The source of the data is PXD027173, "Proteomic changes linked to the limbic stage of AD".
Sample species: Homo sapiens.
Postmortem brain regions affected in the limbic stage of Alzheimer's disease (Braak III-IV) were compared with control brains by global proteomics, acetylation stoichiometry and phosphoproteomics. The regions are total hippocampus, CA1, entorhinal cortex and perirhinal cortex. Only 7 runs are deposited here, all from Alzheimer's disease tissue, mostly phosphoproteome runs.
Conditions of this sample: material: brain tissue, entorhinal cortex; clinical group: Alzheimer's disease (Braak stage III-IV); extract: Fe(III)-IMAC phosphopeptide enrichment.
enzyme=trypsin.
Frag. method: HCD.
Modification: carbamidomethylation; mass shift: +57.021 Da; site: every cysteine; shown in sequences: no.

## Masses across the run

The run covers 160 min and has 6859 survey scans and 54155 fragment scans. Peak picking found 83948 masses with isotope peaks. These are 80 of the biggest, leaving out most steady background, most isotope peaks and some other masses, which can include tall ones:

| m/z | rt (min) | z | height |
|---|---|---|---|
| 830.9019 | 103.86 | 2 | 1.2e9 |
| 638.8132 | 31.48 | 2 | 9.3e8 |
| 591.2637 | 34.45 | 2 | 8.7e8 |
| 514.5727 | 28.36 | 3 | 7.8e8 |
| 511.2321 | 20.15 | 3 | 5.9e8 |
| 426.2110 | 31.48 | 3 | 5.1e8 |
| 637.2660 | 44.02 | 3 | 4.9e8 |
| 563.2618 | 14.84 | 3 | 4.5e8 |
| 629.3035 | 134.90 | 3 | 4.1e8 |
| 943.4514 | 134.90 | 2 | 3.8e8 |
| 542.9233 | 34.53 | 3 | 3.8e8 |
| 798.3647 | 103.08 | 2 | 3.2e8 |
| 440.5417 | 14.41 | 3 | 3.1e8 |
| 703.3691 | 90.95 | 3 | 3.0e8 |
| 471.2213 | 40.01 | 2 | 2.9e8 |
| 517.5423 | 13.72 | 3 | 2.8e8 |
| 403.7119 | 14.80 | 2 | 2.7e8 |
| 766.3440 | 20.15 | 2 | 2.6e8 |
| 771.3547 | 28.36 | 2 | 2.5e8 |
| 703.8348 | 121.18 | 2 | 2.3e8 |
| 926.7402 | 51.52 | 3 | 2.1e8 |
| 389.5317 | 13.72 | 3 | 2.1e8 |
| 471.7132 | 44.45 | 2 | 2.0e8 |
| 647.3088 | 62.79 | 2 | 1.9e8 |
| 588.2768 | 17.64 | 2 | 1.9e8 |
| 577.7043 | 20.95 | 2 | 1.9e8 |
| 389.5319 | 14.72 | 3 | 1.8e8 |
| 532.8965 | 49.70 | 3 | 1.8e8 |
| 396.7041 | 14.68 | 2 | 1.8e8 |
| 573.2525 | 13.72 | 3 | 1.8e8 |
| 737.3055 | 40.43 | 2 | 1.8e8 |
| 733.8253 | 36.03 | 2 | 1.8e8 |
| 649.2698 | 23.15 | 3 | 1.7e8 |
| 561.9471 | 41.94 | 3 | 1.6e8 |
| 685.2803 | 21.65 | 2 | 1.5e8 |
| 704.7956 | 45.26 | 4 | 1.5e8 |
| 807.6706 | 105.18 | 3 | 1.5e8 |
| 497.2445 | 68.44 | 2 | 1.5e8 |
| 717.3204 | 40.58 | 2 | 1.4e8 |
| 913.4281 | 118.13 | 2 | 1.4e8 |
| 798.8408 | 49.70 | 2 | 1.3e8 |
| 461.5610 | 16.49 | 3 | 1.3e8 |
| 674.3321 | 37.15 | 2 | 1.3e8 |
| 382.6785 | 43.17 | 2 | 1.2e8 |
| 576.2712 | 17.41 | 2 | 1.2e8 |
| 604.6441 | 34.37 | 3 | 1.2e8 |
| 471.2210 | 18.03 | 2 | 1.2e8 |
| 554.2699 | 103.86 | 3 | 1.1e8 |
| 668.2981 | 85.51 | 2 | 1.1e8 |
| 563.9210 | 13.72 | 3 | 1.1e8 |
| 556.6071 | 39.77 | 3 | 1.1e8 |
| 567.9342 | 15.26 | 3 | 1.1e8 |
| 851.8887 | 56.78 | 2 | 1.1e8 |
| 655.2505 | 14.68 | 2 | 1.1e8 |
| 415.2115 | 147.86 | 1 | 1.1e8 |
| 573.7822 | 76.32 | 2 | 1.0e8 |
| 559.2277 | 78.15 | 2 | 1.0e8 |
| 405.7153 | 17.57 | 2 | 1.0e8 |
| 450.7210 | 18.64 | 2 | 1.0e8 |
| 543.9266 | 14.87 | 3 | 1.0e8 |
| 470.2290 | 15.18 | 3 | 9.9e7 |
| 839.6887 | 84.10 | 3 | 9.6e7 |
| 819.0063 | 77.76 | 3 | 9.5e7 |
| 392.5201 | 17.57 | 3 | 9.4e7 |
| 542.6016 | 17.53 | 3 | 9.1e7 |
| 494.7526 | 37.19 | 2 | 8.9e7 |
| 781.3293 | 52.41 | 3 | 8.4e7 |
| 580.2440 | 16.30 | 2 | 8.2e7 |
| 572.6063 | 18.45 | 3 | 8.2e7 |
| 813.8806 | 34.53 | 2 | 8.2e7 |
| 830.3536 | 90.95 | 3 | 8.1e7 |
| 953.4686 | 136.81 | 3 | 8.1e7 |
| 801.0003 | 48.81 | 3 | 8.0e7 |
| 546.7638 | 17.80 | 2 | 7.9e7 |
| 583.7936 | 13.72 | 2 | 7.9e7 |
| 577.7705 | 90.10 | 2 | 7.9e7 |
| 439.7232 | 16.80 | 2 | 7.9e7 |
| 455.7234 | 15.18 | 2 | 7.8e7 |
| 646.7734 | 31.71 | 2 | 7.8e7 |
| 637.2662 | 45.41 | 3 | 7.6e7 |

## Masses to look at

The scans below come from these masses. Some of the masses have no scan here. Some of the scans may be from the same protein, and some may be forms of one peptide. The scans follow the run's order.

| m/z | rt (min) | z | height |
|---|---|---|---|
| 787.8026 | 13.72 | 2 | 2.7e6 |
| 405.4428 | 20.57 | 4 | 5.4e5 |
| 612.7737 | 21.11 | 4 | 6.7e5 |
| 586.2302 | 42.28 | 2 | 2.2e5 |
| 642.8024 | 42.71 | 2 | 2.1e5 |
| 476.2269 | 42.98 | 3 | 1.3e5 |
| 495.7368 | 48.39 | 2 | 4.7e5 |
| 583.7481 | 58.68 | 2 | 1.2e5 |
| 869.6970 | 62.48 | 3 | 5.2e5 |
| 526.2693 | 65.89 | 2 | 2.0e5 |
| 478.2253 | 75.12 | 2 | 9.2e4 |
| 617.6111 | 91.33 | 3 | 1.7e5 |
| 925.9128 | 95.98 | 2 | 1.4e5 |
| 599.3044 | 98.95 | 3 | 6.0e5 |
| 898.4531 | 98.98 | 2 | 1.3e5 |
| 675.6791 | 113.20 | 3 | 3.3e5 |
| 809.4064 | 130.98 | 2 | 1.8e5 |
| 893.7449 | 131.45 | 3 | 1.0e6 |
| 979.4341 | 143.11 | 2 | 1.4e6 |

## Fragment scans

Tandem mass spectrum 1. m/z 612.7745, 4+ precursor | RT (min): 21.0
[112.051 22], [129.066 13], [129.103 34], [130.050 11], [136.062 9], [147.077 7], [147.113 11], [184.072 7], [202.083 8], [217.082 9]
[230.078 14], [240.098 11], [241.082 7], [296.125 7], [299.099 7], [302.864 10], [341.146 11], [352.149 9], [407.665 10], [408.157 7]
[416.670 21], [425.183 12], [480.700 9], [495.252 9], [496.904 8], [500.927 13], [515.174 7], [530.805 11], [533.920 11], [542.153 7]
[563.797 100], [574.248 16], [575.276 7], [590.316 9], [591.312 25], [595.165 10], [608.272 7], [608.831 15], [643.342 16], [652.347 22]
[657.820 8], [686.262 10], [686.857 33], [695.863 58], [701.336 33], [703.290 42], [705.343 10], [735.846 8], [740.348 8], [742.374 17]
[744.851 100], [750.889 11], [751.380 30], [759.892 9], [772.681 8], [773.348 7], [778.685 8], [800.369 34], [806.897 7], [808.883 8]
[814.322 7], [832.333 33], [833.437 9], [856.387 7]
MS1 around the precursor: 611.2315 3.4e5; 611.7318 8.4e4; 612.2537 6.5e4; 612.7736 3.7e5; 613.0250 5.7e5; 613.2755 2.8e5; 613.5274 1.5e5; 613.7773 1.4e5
Interpreted peaks: none
Peptide call: none found

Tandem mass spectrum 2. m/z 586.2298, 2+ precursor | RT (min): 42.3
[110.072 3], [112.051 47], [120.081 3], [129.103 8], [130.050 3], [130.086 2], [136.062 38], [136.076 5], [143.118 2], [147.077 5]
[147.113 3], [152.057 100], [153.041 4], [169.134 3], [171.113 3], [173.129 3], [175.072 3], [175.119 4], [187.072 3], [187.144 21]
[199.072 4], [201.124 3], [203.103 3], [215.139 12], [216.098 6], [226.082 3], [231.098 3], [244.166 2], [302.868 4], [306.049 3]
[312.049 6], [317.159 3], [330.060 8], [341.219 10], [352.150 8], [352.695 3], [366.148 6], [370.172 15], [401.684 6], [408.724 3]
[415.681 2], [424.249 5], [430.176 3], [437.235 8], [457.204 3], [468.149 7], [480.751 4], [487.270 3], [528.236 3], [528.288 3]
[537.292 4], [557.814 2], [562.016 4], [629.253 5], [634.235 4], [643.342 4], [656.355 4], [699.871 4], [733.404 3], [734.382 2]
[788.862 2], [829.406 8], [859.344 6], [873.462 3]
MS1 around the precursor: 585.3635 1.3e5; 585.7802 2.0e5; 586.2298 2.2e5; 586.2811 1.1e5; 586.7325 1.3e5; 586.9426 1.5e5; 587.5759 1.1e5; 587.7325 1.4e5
Interpreted peaks:
187.144	a2
370.172	y4-H3PO4
215.139	b2
468.149	y4
859.344	y9-H3PO4
216.098	y2-H3PO4
629.253	y7-H3PO4
147.077	y1
457.204	y5-H3PO4
130.050	y1-NH3
Peptide call: TLTEGDSPGS[+79.9663]Q, confident
Source protein: Transmembrane ascorbate-dependent reductase CYB561 (CYB561, P49447)

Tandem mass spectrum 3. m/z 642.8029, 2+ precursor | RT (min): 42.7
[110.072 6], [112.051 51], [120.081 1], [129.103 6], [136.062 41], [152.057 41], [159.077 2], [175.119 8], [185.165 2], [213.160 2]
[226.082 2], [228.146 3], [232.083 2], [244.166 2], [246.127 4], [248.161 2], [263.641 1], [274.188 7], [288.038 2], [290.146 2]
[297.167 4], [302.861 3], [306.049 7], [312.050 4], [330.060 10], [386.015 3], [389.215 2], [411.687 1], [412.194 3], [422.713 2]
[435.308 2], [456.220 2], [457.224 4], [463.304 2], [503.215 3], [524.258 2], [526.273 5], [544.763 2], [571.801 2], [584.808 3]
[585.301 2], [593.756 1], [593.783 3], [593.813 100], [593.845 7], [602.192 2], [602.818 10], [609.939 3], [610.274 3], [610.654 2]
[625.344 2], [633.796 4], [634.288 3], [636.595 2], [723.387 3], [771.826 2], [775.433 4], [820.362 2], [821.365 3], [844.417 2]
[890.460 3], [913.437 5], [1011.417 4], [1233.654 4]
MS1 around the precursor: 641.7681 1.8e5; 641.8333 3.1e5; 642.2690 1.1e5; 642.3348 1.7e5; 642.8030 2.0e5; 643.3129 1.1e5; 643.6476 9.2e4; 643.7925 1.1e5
Interpreted peaks:
593.813	precursor-H3PO4++
175.119	y1
274.188	y2
913.437	b9-H3PO4
633.796	precursor-H2O++
457.224	b9-H3PO4++
1011.417	b9
775.433	y7
297.167	b3-H3PO4
228.146	b2
412.194	b4-H3PO4
890.460	y8
634.288	precursor-NH3++
Peptide call: RAS[+79.9663]DTLSAEVR, confident
Source protein: Spectrin beta chain, non-erythrocytic 4 (SPTBN4, Q9H254)

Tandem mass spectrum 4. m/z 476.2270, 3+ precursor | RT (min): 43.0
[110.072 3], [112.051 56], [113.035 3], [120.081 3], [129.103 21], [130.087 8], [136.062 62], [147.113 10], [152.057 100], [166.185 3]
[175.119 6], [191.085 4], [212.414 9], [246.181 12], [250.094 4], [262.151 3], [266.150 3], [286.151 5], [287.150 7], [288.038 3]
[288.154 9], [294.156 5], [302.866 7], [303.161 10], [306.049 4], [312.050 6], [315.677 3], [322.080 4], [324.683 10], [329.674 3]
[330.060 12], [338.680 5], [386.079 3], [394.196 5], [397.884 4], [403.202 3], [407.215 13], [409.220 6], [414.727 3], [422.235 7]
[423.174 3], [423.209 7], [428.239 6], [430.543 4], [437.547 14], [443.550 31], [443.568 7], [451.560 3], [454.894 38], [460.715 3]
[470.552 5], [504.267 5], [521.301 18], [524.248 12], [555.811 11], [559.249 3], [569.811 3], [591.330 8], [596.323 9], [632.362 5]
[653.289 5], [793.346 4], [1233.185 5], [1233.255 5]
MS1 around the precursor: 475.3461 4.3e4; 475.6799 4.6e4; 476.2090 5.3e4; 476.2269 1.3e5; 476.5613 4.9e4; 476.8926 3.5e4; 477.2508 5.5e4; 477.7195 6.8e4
Interpreted peaks:
454.894	precursor-CH4SO+++
129.103	y1-H2O
521.301	y9++
246.181	y2
555.811	y10-H3PO4++
147.113	y1
591.330	y11-H3PO4++
130.087	y1-NH3
443.568	precursor-H3PO4+++
504.267	y4
632.362	y5
470.552	precursor-NH3+++
191.085	a2
322.080	b3-CH4SO
386.079	b3
414.727	y7-NH3++
Peptide call: M[+15.9949]AS[+79.9663]PVNVKEEVK, fairly confident
Source protein: Small membrane A-kinase anchor protein (C2orf88, Q9BSF0)

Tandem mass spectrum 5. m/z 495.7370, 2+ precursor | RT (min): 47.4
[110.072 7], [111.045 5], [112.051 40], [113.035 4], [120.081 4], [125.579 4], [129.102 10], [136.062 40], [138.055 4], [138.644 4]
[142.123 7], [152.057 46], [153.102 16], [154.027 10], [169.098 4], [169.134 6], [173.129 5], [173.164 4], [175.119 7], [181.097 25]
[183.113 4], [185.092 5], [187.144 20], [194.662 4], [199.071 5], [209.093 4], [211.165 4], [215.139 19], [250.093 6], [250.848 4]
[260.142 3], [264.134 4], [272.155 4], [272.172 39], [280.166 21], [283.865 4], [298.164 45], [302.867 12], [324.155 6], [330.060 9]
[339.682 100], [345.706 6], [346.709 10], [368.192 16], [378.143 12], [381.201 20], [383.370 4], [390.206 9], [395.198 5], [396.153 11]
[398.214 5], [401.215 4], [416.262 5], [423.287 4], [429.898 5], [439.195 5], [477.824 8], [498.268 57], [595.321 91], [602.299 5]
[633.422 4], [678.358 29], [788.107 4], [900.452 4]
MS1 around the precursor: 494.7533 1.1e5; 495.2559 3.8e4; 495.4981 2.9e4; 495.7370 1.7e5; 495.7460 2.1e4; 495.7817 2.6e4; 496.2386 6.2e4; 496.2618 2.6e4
Interpreted peaks:
339.682	y6-H3PO4++
595.321	y5
498.268	y4
298.164	y5++
272.172	y2
678.358	y6-H3PO4
187.144	a2
215.139	b2
378.143	b3-H2O
396.153	b3
390.206	y7-H3PO4++
175.119	y1
324.155	internal PPE
439.195	y7++
401.215	y3
Peptide call: LTT[+79.9663]PPEPR, confident
Source protein: Spectrin beta chain, non-erythrocytic 4 (SPTBN4, Q9H254)

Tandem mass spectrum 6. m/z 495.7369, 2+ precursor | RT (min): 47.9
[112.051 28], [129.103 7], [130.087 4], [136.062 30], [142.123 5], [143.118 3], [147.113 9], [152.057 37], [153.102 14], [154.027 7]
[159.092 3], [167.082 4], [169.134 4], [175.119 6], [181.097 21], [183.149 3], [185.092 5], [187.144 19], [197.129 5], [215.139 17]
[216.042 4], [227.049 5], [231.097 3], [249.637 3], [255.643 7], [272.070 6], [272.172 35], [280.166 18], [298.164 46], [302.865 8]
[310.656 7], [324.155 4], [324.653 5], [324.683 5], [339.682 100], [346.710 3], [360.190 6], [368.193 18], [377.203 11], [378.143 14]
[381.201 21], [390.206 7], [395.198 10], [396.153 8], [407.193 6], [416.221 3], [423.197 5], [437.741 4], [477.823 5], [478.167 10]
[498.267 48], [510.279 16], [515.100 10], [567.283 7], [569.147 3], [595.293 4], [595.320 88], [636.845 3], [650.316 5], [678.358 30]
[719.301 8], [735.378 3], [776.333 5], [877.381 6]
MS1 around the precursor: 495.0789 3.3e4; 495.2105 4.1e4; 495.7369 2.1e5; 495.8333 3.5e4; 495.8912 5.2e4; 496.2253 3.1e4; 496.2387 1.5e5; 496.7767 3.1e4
The same precursor as scan 5. The peaks in common include that scan's b2, b3, y1, y2, y4, y5 and y5++.
Interpreted peaks:
339.682	y6-H3PO4++
595.320	y5
498.267	y4
298.164	y5++
272.172	y2
678.358	y6-H3PO4
187.144	a2
215.139	b2
378.143	b3-H2O
719.301	b6
396.153	b3
390.206	y7-H3PO4++
877.381	y7
175.119	y1
776.333	y6
197.129	b2-H2O
324.155	internal PPE
249.637	y4++
Peptide call: LTT[+79.9663]PPEPR, confident
Source protein: Spectrin beta chain, non-erythrocytic 4 (SPTBN4, Q9H254)

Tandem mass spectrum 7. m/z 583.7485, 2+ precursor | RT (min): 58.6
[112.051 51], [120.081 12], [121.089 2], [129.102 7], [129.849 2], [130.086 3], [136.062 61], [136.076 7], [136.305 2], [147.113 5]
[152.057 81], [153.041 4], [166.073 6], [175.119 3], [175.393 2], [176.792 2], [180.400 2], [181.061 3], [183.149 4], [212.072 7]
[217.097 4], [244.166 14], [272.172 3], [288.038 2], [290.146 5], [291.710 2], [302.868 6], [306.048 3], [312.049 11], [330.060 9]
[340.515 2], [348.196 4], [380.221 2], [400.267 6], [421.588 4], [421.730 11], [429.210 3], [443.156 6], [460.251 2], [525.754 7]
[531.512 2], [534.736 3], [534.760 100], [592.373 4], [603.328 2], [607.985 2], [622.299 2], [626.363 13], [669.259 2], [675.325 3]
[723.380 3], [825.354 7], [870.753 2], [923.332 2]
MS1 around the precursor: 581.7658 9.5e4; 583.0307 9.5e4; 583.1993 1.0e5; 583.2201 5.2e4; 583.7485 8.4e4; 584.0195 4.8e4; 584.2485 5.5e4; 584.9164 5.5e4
Interpreted peaks:
534.760	precursor-H3PO4++
244.166	y2
626.363	y5
120.081	immonium F
421.730	y7-H3PO4++
129.102	y1-H2O
825.354	b7-H3PO4
443.156	b4-H3PO4
400.267	y3
147.113	y1
348.196	y6-H3PO4++
130.086	y1-NH3
923.332	b7
669.259	b6-H3PO4
Peptide call: [-17.0265]-QDFS[+79.9663]PERPK, confident
Source protein: Actin remodeling regulator NHS (NHS, Q6T4R5)

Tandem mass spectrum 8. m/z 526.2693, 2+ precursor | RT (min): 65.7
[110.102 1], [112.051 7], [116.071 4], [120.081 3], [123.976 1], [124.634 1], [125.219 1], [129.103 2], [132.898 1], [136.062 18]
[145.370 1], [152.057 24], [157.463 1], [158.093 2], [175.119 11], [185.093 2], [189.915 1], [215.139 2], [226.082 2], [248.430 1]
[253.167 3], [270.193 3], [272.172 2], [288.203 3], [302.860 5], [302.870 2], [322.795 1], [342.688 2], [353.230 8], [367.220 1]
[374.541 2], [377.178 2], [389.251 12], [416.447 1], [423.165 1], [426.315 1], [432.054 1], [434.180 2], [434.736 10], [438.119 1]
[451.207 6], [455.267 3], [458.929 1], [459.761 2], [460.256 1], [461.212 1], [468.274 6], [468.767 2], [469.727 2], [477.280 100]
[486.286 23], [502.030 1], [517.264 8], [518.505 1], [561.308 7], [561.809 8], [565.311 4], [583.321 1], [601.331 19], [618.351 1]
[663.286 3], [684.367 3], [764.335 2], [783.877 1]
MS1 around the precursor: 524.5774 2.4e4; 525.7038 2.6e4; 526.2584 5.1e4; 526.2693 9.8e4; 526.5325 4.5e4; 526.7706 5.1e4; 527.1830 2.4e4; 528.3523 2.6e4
Interpreted peaks:
477.280	precursor-H3PO4++
601.331	y5
389.251	y3
175.119	y1
353.230	b3-H3PO4
517.264	precursor-H2O++
451.207	b3
565.311	b5-H3PO4
663.286	b5
684.367	y6-H3PO4
288.203	y2
253.167	b2-NH3
270.193	b2
215.139	internal TI
434.180	b3-NH3
342.688	y6-H3PO4++
764.335	b6
158.093	y1-NH3
469.727	y7++
583.321	y5-H2O
461.212	y7-NH3++
Peptide call: LRT[+79.9663]PDTIR, confident
Source protein: Clathrin heavy chain 1 (CLTC, Q00610)

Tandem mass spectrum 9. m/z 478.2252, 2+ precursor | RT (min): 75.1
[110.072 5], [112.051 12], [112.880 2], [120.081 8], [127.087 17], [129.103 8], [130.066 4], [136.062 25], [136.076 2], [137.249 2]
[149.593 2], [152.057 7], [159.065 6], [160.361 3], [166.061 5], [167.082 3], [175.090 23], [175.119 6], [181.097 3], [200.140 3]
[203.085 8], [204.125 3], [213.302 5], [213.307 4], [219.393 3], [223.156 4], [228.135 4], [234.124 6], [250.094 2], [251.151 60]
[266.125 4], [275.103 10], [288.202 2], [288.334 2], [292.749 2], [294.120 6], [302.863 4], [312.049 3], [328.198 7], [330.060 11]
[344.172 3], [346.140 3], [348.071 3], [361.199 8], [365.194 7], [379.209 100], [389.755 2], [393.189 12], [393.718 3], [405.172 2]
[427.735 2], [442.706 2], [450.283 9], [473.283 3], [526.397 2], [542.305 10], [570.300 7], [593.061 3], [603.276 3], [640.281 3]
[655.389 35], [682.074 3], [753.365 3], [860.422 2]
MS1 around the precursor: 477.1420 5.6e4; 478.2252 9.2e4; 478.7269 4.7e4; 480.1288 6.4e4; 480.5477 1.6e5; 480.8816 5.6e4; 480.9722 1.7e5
Interpreted peaks:
655.389	y6-H3PO4
175.090	a2
542.305	y5-H3PO4
203.085	b2
328.198	y6-H3PO4++
175.119	y1
473.283	y4
393.718	y7-H3PO4++
640.281	y5
753.365	y6
442.706	y7++
288.202	y2
Peptide call: AMLS[+79.9663]ANIR, confident
Source protein: Clathrin heavy chain 1 (CLTC, Q00610) (or a close relative)

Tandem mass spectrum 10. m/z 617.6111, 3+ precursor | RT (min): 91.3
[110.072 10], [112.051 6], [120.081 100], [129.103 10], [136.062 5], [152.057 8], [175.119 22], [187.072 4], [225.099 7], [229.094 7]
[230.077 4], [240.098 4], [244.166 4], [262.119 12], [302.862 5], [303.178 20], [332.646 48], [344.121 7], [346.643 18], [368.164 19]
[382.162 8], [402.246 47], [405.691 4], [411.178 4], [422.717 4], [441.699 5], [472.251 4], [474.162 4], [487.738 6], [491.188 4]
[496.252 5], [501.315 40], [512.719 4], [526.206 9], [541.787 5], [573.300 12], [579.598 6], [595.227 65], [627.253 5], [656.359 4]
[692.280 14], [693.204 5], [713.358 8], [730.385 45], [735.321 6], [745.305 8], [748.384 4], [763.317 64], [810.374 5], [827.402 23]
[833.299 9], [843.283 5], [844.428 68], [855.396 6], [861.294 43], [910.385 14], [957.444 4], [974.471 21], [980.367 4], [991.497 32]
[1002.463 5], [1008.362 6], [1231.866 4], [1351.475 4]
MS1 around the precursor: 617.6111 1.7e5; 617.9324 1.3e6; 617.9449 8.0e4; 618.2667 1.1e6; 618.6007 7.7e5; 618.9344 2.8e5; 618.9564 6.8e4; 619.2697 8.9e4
Interpreted peaks:
175.119	y1
573.300	y5
230.077	b3
472.251	y4
Peptide call: DGGEALVS[+79.9663]PDGTVTEAPR, tentative
Source protein: Adenosylhomocysteinase 3 (AHCYL2, Q96HN2), if the peptide is right

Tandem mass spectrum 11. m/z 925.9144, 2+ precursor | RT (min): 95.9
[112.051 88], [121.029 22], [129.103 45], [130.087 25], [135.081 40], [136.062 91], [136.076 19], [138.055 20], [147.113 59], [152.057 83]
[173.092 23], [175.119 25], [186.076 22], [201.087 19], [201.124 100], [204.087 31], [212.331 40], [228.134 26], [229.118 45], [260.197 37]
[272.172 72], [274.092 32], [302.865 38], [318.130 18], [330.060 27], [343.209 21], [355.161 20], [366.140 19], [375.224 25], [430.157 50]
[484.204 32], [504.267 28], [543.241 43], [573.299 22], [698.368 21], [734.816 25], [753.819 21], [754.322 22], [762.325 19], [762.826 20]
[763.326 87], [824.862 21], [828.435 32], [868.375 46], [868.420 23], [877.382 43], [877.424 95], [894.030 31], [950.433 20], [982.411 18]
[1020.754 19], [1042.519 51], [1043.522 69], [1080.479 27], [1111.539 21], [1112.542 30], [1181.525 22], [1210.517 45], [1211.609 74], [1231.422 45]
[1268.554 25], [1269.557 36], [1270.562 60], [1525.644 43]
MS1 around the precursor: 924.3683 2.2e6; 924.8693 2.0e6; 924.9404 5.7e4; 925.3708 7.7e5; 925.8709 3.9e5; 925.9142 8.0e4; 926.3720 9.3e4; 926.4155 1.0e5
Interpreted peaks:
272.172	y2
1042.519	y10
430.157	b5
543.241	b6
175.119	y1
573.299	y5
1111.539	y11-H3PO4
343.209	y3
Peptide call: DGGEALVS[+79.9663]PDGTVTEAPR, fairly confident
Source protein: Adenosylhomocysteinase 3 (AHCYL2, Q96HN2)

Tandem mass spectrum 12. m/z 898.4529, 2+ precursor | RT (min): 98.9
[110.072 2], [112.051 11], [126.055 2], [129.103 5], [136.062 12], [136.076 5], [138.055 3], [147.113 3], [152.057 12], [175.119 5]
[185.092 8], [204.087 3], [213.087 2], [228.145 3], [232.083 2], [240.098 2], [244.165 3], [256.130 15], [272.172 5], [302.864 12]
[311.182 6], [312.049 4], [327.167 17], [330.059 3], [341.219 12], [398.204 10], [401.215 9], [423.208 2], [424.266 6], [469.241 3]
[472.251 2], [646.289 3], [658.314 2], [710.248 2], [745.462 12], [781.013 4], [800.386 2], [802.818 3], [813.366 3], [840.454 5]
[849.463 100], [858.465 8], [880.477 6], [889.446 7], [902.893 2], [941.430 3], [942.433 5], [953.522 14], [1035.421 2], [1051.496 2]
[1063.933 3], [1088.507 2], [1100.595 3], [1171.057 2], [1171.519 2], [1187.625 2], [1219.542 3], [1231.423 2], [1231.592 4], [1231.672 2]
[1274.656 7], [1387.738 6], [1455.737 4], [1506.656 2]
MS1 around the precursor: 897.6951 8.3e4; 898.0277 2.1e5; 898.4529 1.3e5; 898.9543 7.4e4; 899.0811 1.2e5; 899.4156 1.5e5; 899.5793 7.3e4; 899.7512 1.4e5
Interpreted peaks:
849.463	precursor-H3PO4++
889.446	precursor-H2O++
1274.656	y12
424.266	b4-H3PO4
311.182	b3-H3PO4
1387.738	y13
175.119	y1
1100.595	y10
228.145	b2
1187.625	y11
Peptide call: RAT[+79.9663]ISSPLELEGTVSR, fairly confident
Source protein: BLOC-1-related complex subunit 6 (BORCS6, Q96GS4)

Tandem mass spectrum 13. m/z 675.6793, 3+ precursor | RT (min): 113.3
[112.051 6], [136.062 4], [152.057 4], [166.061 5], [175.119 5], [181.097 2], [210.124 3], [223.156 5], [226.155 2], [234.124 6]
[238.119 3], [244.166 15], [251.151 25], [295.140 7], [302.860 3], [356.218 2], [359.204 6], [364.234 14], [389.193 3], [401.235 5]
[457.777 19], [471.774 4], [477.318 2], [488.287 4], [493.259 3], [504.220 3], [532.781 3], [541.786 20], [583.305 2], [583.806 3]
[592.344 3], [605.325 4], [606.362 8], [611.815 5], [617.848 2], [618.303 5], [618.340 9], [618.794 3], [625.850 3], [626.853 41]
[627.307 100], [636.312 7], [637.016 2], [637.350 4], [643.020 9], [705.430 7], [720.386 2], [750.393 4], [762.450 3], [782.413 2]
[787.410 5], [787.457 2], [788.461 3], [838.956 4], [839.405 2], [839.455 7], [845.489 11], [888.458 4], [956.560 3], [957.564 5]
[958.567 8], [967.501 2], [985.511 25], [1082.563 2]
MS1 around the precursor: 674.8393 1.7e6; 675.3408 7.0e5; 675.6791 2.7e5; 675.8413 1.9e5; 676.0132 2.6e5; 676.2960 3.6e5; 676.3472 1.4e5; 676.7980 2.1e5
Interpreted peaks:
251.151	b2
985.511	y9
541.786	y10++
244.166	y2
364.234	b3
845.489	b8-H3PO4
643.020	precursor-H3PO4+++
606.362	b5
705.430	b6
839.455	y16-H3PO4++ isotope
611.815	y12-H3PO4++
787.410	y7
223.156	a2
488.287	y4
888.458	y8
838.956	y16-H3PO4++
471.774	b9-H3PO4++
493.259	y9++
762.450	b7
532.781	y10-H2O++
226.155	y2-H2O
477.318	b4
782.413	y15-H3PO4++
1082.563	y10
583.305	y11-H3PO4++
720.386	b14-H3PO4++
967.501	y9-H2O
356.218	internal IIE
Peptide call: LHIIEVGT[+79.9663]PPTGNQPFPK, confident
Source protein: Clathrin heavy chain 1 (CLTC, Q00610)

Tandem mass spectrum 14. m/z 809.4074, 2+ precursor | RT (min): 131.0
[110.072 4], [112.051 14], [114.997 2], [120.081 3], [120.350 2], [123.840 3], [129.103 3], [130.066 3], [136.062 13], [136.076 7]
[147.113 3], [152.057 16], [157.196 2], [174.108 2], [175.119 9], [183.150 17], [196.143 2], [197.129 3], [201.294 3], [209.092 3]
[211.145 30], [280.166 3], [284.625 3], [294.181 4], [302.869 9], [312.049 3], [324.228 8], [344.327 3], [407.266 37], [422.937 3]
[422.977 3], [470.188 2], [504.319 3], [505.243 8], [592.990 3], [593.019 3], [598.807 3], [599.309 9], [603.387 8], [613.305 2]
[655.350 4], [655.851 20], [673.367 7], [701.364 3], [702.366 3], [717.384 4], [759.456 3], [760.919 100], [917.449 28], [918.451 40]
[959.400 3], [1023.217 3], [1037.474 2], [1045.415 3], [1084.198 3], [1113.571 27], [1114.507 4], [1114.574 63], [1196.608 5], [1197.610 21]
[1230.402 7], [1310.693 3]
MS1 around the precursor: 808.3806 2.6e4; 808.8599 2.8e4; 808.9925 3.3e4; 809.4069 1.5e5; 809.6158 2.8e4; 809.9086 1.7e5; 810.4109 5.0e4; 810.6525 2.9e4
Interpreted peaks:
407.266	b4-H3PO4
211.145	b2
917.449	y8
1113.571	y10
183.150	a2
175.119	y1
324.228	b3
505.243	b4
603.387	b6-H3PO4
673.367	a6
1196.608	y11-H3PO4
294.181	internal PVP
655.350	y12-H3PO4++
120.081	immonium F
598.807	y11-H3PO4++
504.319	b5-H3PO4
701.364	b6
Peptide call: PLLT[+79.9663]PVPASENPFR, fairly confident
Source protein: Guanine nucleotide-binding protein G(I)/G(S)/G(O) subunit gamma-2 (GNG2, P59768)

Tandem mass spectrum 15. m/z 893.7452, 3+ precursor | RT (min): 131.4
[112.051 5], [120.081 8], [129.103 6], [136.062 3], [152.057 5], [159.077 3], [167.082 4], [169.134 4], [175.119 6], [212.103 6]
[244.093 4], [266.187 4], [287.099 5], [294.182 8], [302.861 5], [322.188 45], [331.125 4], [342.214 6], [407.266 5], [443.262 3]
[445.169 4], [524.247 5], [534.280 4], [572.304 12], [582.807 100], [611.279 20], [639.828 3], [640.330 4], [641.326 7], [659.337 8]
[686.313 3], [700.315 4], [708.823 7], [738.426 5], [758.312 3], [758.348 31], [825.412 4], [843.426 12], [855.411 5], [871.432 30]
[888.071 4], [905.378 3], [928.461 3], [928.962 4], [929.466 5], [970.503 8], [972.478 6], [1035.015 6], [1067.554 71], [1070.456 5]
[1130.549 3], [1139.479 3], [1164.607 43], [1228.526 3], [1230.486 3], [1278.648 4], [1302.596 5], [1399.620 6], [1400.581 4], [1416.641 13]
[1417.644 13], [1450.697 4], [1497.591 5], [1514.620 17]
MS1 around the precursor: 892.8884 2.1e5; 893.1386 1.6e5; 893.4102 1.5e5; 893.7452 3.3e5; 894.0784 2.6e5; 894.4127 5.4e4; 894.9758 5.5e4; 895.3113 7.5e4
Interpreted peaks:
582.807	y10++
1067.554	y9
322.188	y2
1164.607	y10
758.348	y6
871.432	y7
611.279	y5
1514.620	b14
1417.644	b14-H3PO4 isotope
1416.641	b14-H3PO4
572.304	b5
659.337	b6
970.503	y8
294.182	internal PPV
120.081	immonium F
708.823	b14-H3PO4++
641.326	b6-H2O
175.119	y1
972.478	b9-H3PO4
342.214	b3
212.103	internal NP
1497.591	b14-NH3
287.099	internal GDN
407.266	internal PPVL
1302.596	b13-H3PO4
524.247	y4
1070.456	b9
855.411	b17-H3PO4++
1278.648	y11
534.280	y9++
640.330	y11++ isotope
244.093	internal AGD
1400.581	b13
1450.697	y13
331.125	internal SAGD
825.412	b8-H3PO4
639.828	y11++
905.378	b8-H2O
443.262	b4
1139.479	b10-H2O
1130.549	b11-H3PO4
159.077	internal SA
1228.526	b11
Peptide call: KNVTESPS[+79.9663]FSAGDNPPVLFSSDFR isolated at M+1, tentative; else KNVTES[+79.9663]PSFSAGDNPPVLFSSDFR isolated at M+1, tentative; else KNVTESPSFS[+79.9663]AGDNPPVLFSSDFR isolated at M+1, doubtful
Source protein: Myelin-associated glycoprotein (MAG, P20916)

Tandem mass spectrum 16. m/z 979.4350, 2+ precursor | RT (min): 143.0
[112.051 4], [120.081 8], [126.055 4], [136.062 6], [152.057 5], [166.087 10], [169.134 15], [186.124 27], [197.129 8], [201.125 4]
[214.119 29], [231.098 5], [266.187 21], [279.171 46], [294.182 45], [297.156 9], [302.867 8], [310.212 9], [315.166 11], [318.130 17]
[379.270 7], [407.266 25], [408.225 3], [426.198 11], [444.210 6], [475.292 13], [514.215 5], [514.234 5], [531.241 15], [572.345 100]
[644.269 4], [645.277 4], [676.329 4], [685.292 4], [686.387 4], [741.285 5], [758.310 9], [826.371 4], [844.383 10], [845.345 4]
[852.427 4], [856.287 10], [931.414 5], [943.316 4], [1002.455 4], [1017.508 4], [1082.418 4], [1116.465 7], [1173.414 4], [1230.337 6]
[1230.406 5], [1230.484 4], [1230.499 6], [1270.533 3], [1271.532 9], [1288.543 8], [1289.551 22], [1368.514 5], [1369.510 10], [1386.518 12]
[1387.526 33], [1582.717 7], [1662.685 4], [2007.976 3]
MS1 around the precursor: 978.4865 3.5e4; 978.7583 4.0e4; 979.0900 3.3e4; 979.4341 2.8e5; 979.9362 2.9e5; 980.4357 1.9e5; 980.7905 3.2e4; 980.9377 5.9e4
Interpreted peaks:
572.345	y5
279.171	y2
294.182	internal PPV
214.119	b2
186.124	a2
407.266	internal PPVL
318.130	internal TES
531.241	b5
169.134	internal PV-CO
475.292	y4
1386.518	b13
315.166	b3
426.198	b4-H2O
844.383	b8-H3PO4
166.087	y1
310.212	internal PVL
297.156	b3-H2O
120.081	immonium F
197.129	internal PV
1288.543	b13-H3PO4
444.210	b4
931.414	b9-H3PO4
1368.514	b13-H2O
514.215	b5-NH3
231.098	internal TE
1002.455	b10-H3PO4
686.387	y6
201.125	internal VT
1082.418	b10-H2O
408.225	internal NPPV
Peptide call: NVTESPS[+79.9663]FSAGDNPPVLF, leaning; else NVTESPSFS[+79.9663]AGDNPPVLF, doubtful
Source protein: Myelin-associated glycoprotein (MAG, P20916)

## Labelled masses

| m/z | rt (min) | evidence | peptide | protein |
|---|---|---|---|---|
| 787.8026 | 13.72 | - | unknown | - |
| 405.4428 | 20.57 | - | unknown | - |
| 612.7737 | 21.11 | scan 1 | unknown | - |
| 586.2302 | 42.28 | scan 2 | TLTEGDSPGS[+79.9663]Q | CYB561 |
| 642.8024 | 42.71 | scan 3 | RAS[+79.9663]DTLSAEVR | SPTBN4 |
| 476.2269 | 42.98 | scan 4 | M[+15.9949]AS[+79.9663]PVNVKEEVK | C2orf88 |
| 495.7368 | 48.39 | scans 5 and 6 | LTT[+79.9663]PPEPR | SPTBN4 |
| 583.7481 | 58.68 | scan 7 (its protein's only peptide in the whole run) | [-17.0265]-QDFS[+79.9663]PERPK | NHS (rests on one peptide) |
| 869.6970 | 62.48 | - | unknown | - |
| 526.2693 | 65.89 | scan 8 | LRT[+79.9663]PDTIR | CLTC |
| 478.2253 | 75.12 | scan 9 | AMLS[+79.9663]ANIR | CLTC (or a close relative) |
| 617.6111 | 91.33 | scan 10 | DGGEALVS[+79.9663]PDGTVTEAPR (uncertain) | AHCYL2, if the peptide is right |
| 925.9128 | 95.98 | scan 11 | DGGEALVS[+79.9663]PDGTVTEAPR | AHCYL2 |
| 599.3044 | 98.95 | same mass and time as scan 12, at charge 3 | RAT[+79.9663]ISSPLELEGTVSR | BORCS6 |
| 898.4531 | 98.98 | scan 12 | RAT[+79.9663]ISSPLELEGTVSR | BORCS6 |
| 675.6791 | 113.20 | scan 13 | LHIIEVGT[+79.9663]PPTGNQPFPK | CLTC |
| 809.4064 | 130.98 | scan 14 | PLLT[+79.9663]PVPASENPFR | GNG2 |
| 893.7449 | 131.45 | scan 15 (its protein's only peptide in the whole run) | KNVTESPS[+79.9663]FSAGDNPPVLFSSDFR isolated at M+1 (site uncertain) | MAG (rests on one peptide) |
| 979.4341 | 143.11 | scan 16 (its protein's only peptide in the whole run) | NVTESPS[+79.9663]FSAGDNPPVLF (site uncertain) | MAG (rests on one peptide) |

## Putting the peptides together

- Scans 3, 5 and 6: 2 peptides of Spectrin beta chain, non-erythrocytic 4 (SPTBN4, Q9H254). These scans cover residues 1860-1867 and 2163-2173 of its 2564 residues.
- Scans 8, 9 and 13: 3 peptides of Clathrin heavy chain 1 (CLTC, Q00610). These scans cover residues 228-245, 392-399 and 669-676 of its 1675 residues. 1 of the peptides could also come from a close relative.
- Scans 15 and 16: 2 peptides of Myelin-associated glycoprotein (MAG, P20916). These scans cover residues 540-563 of its 626 residues.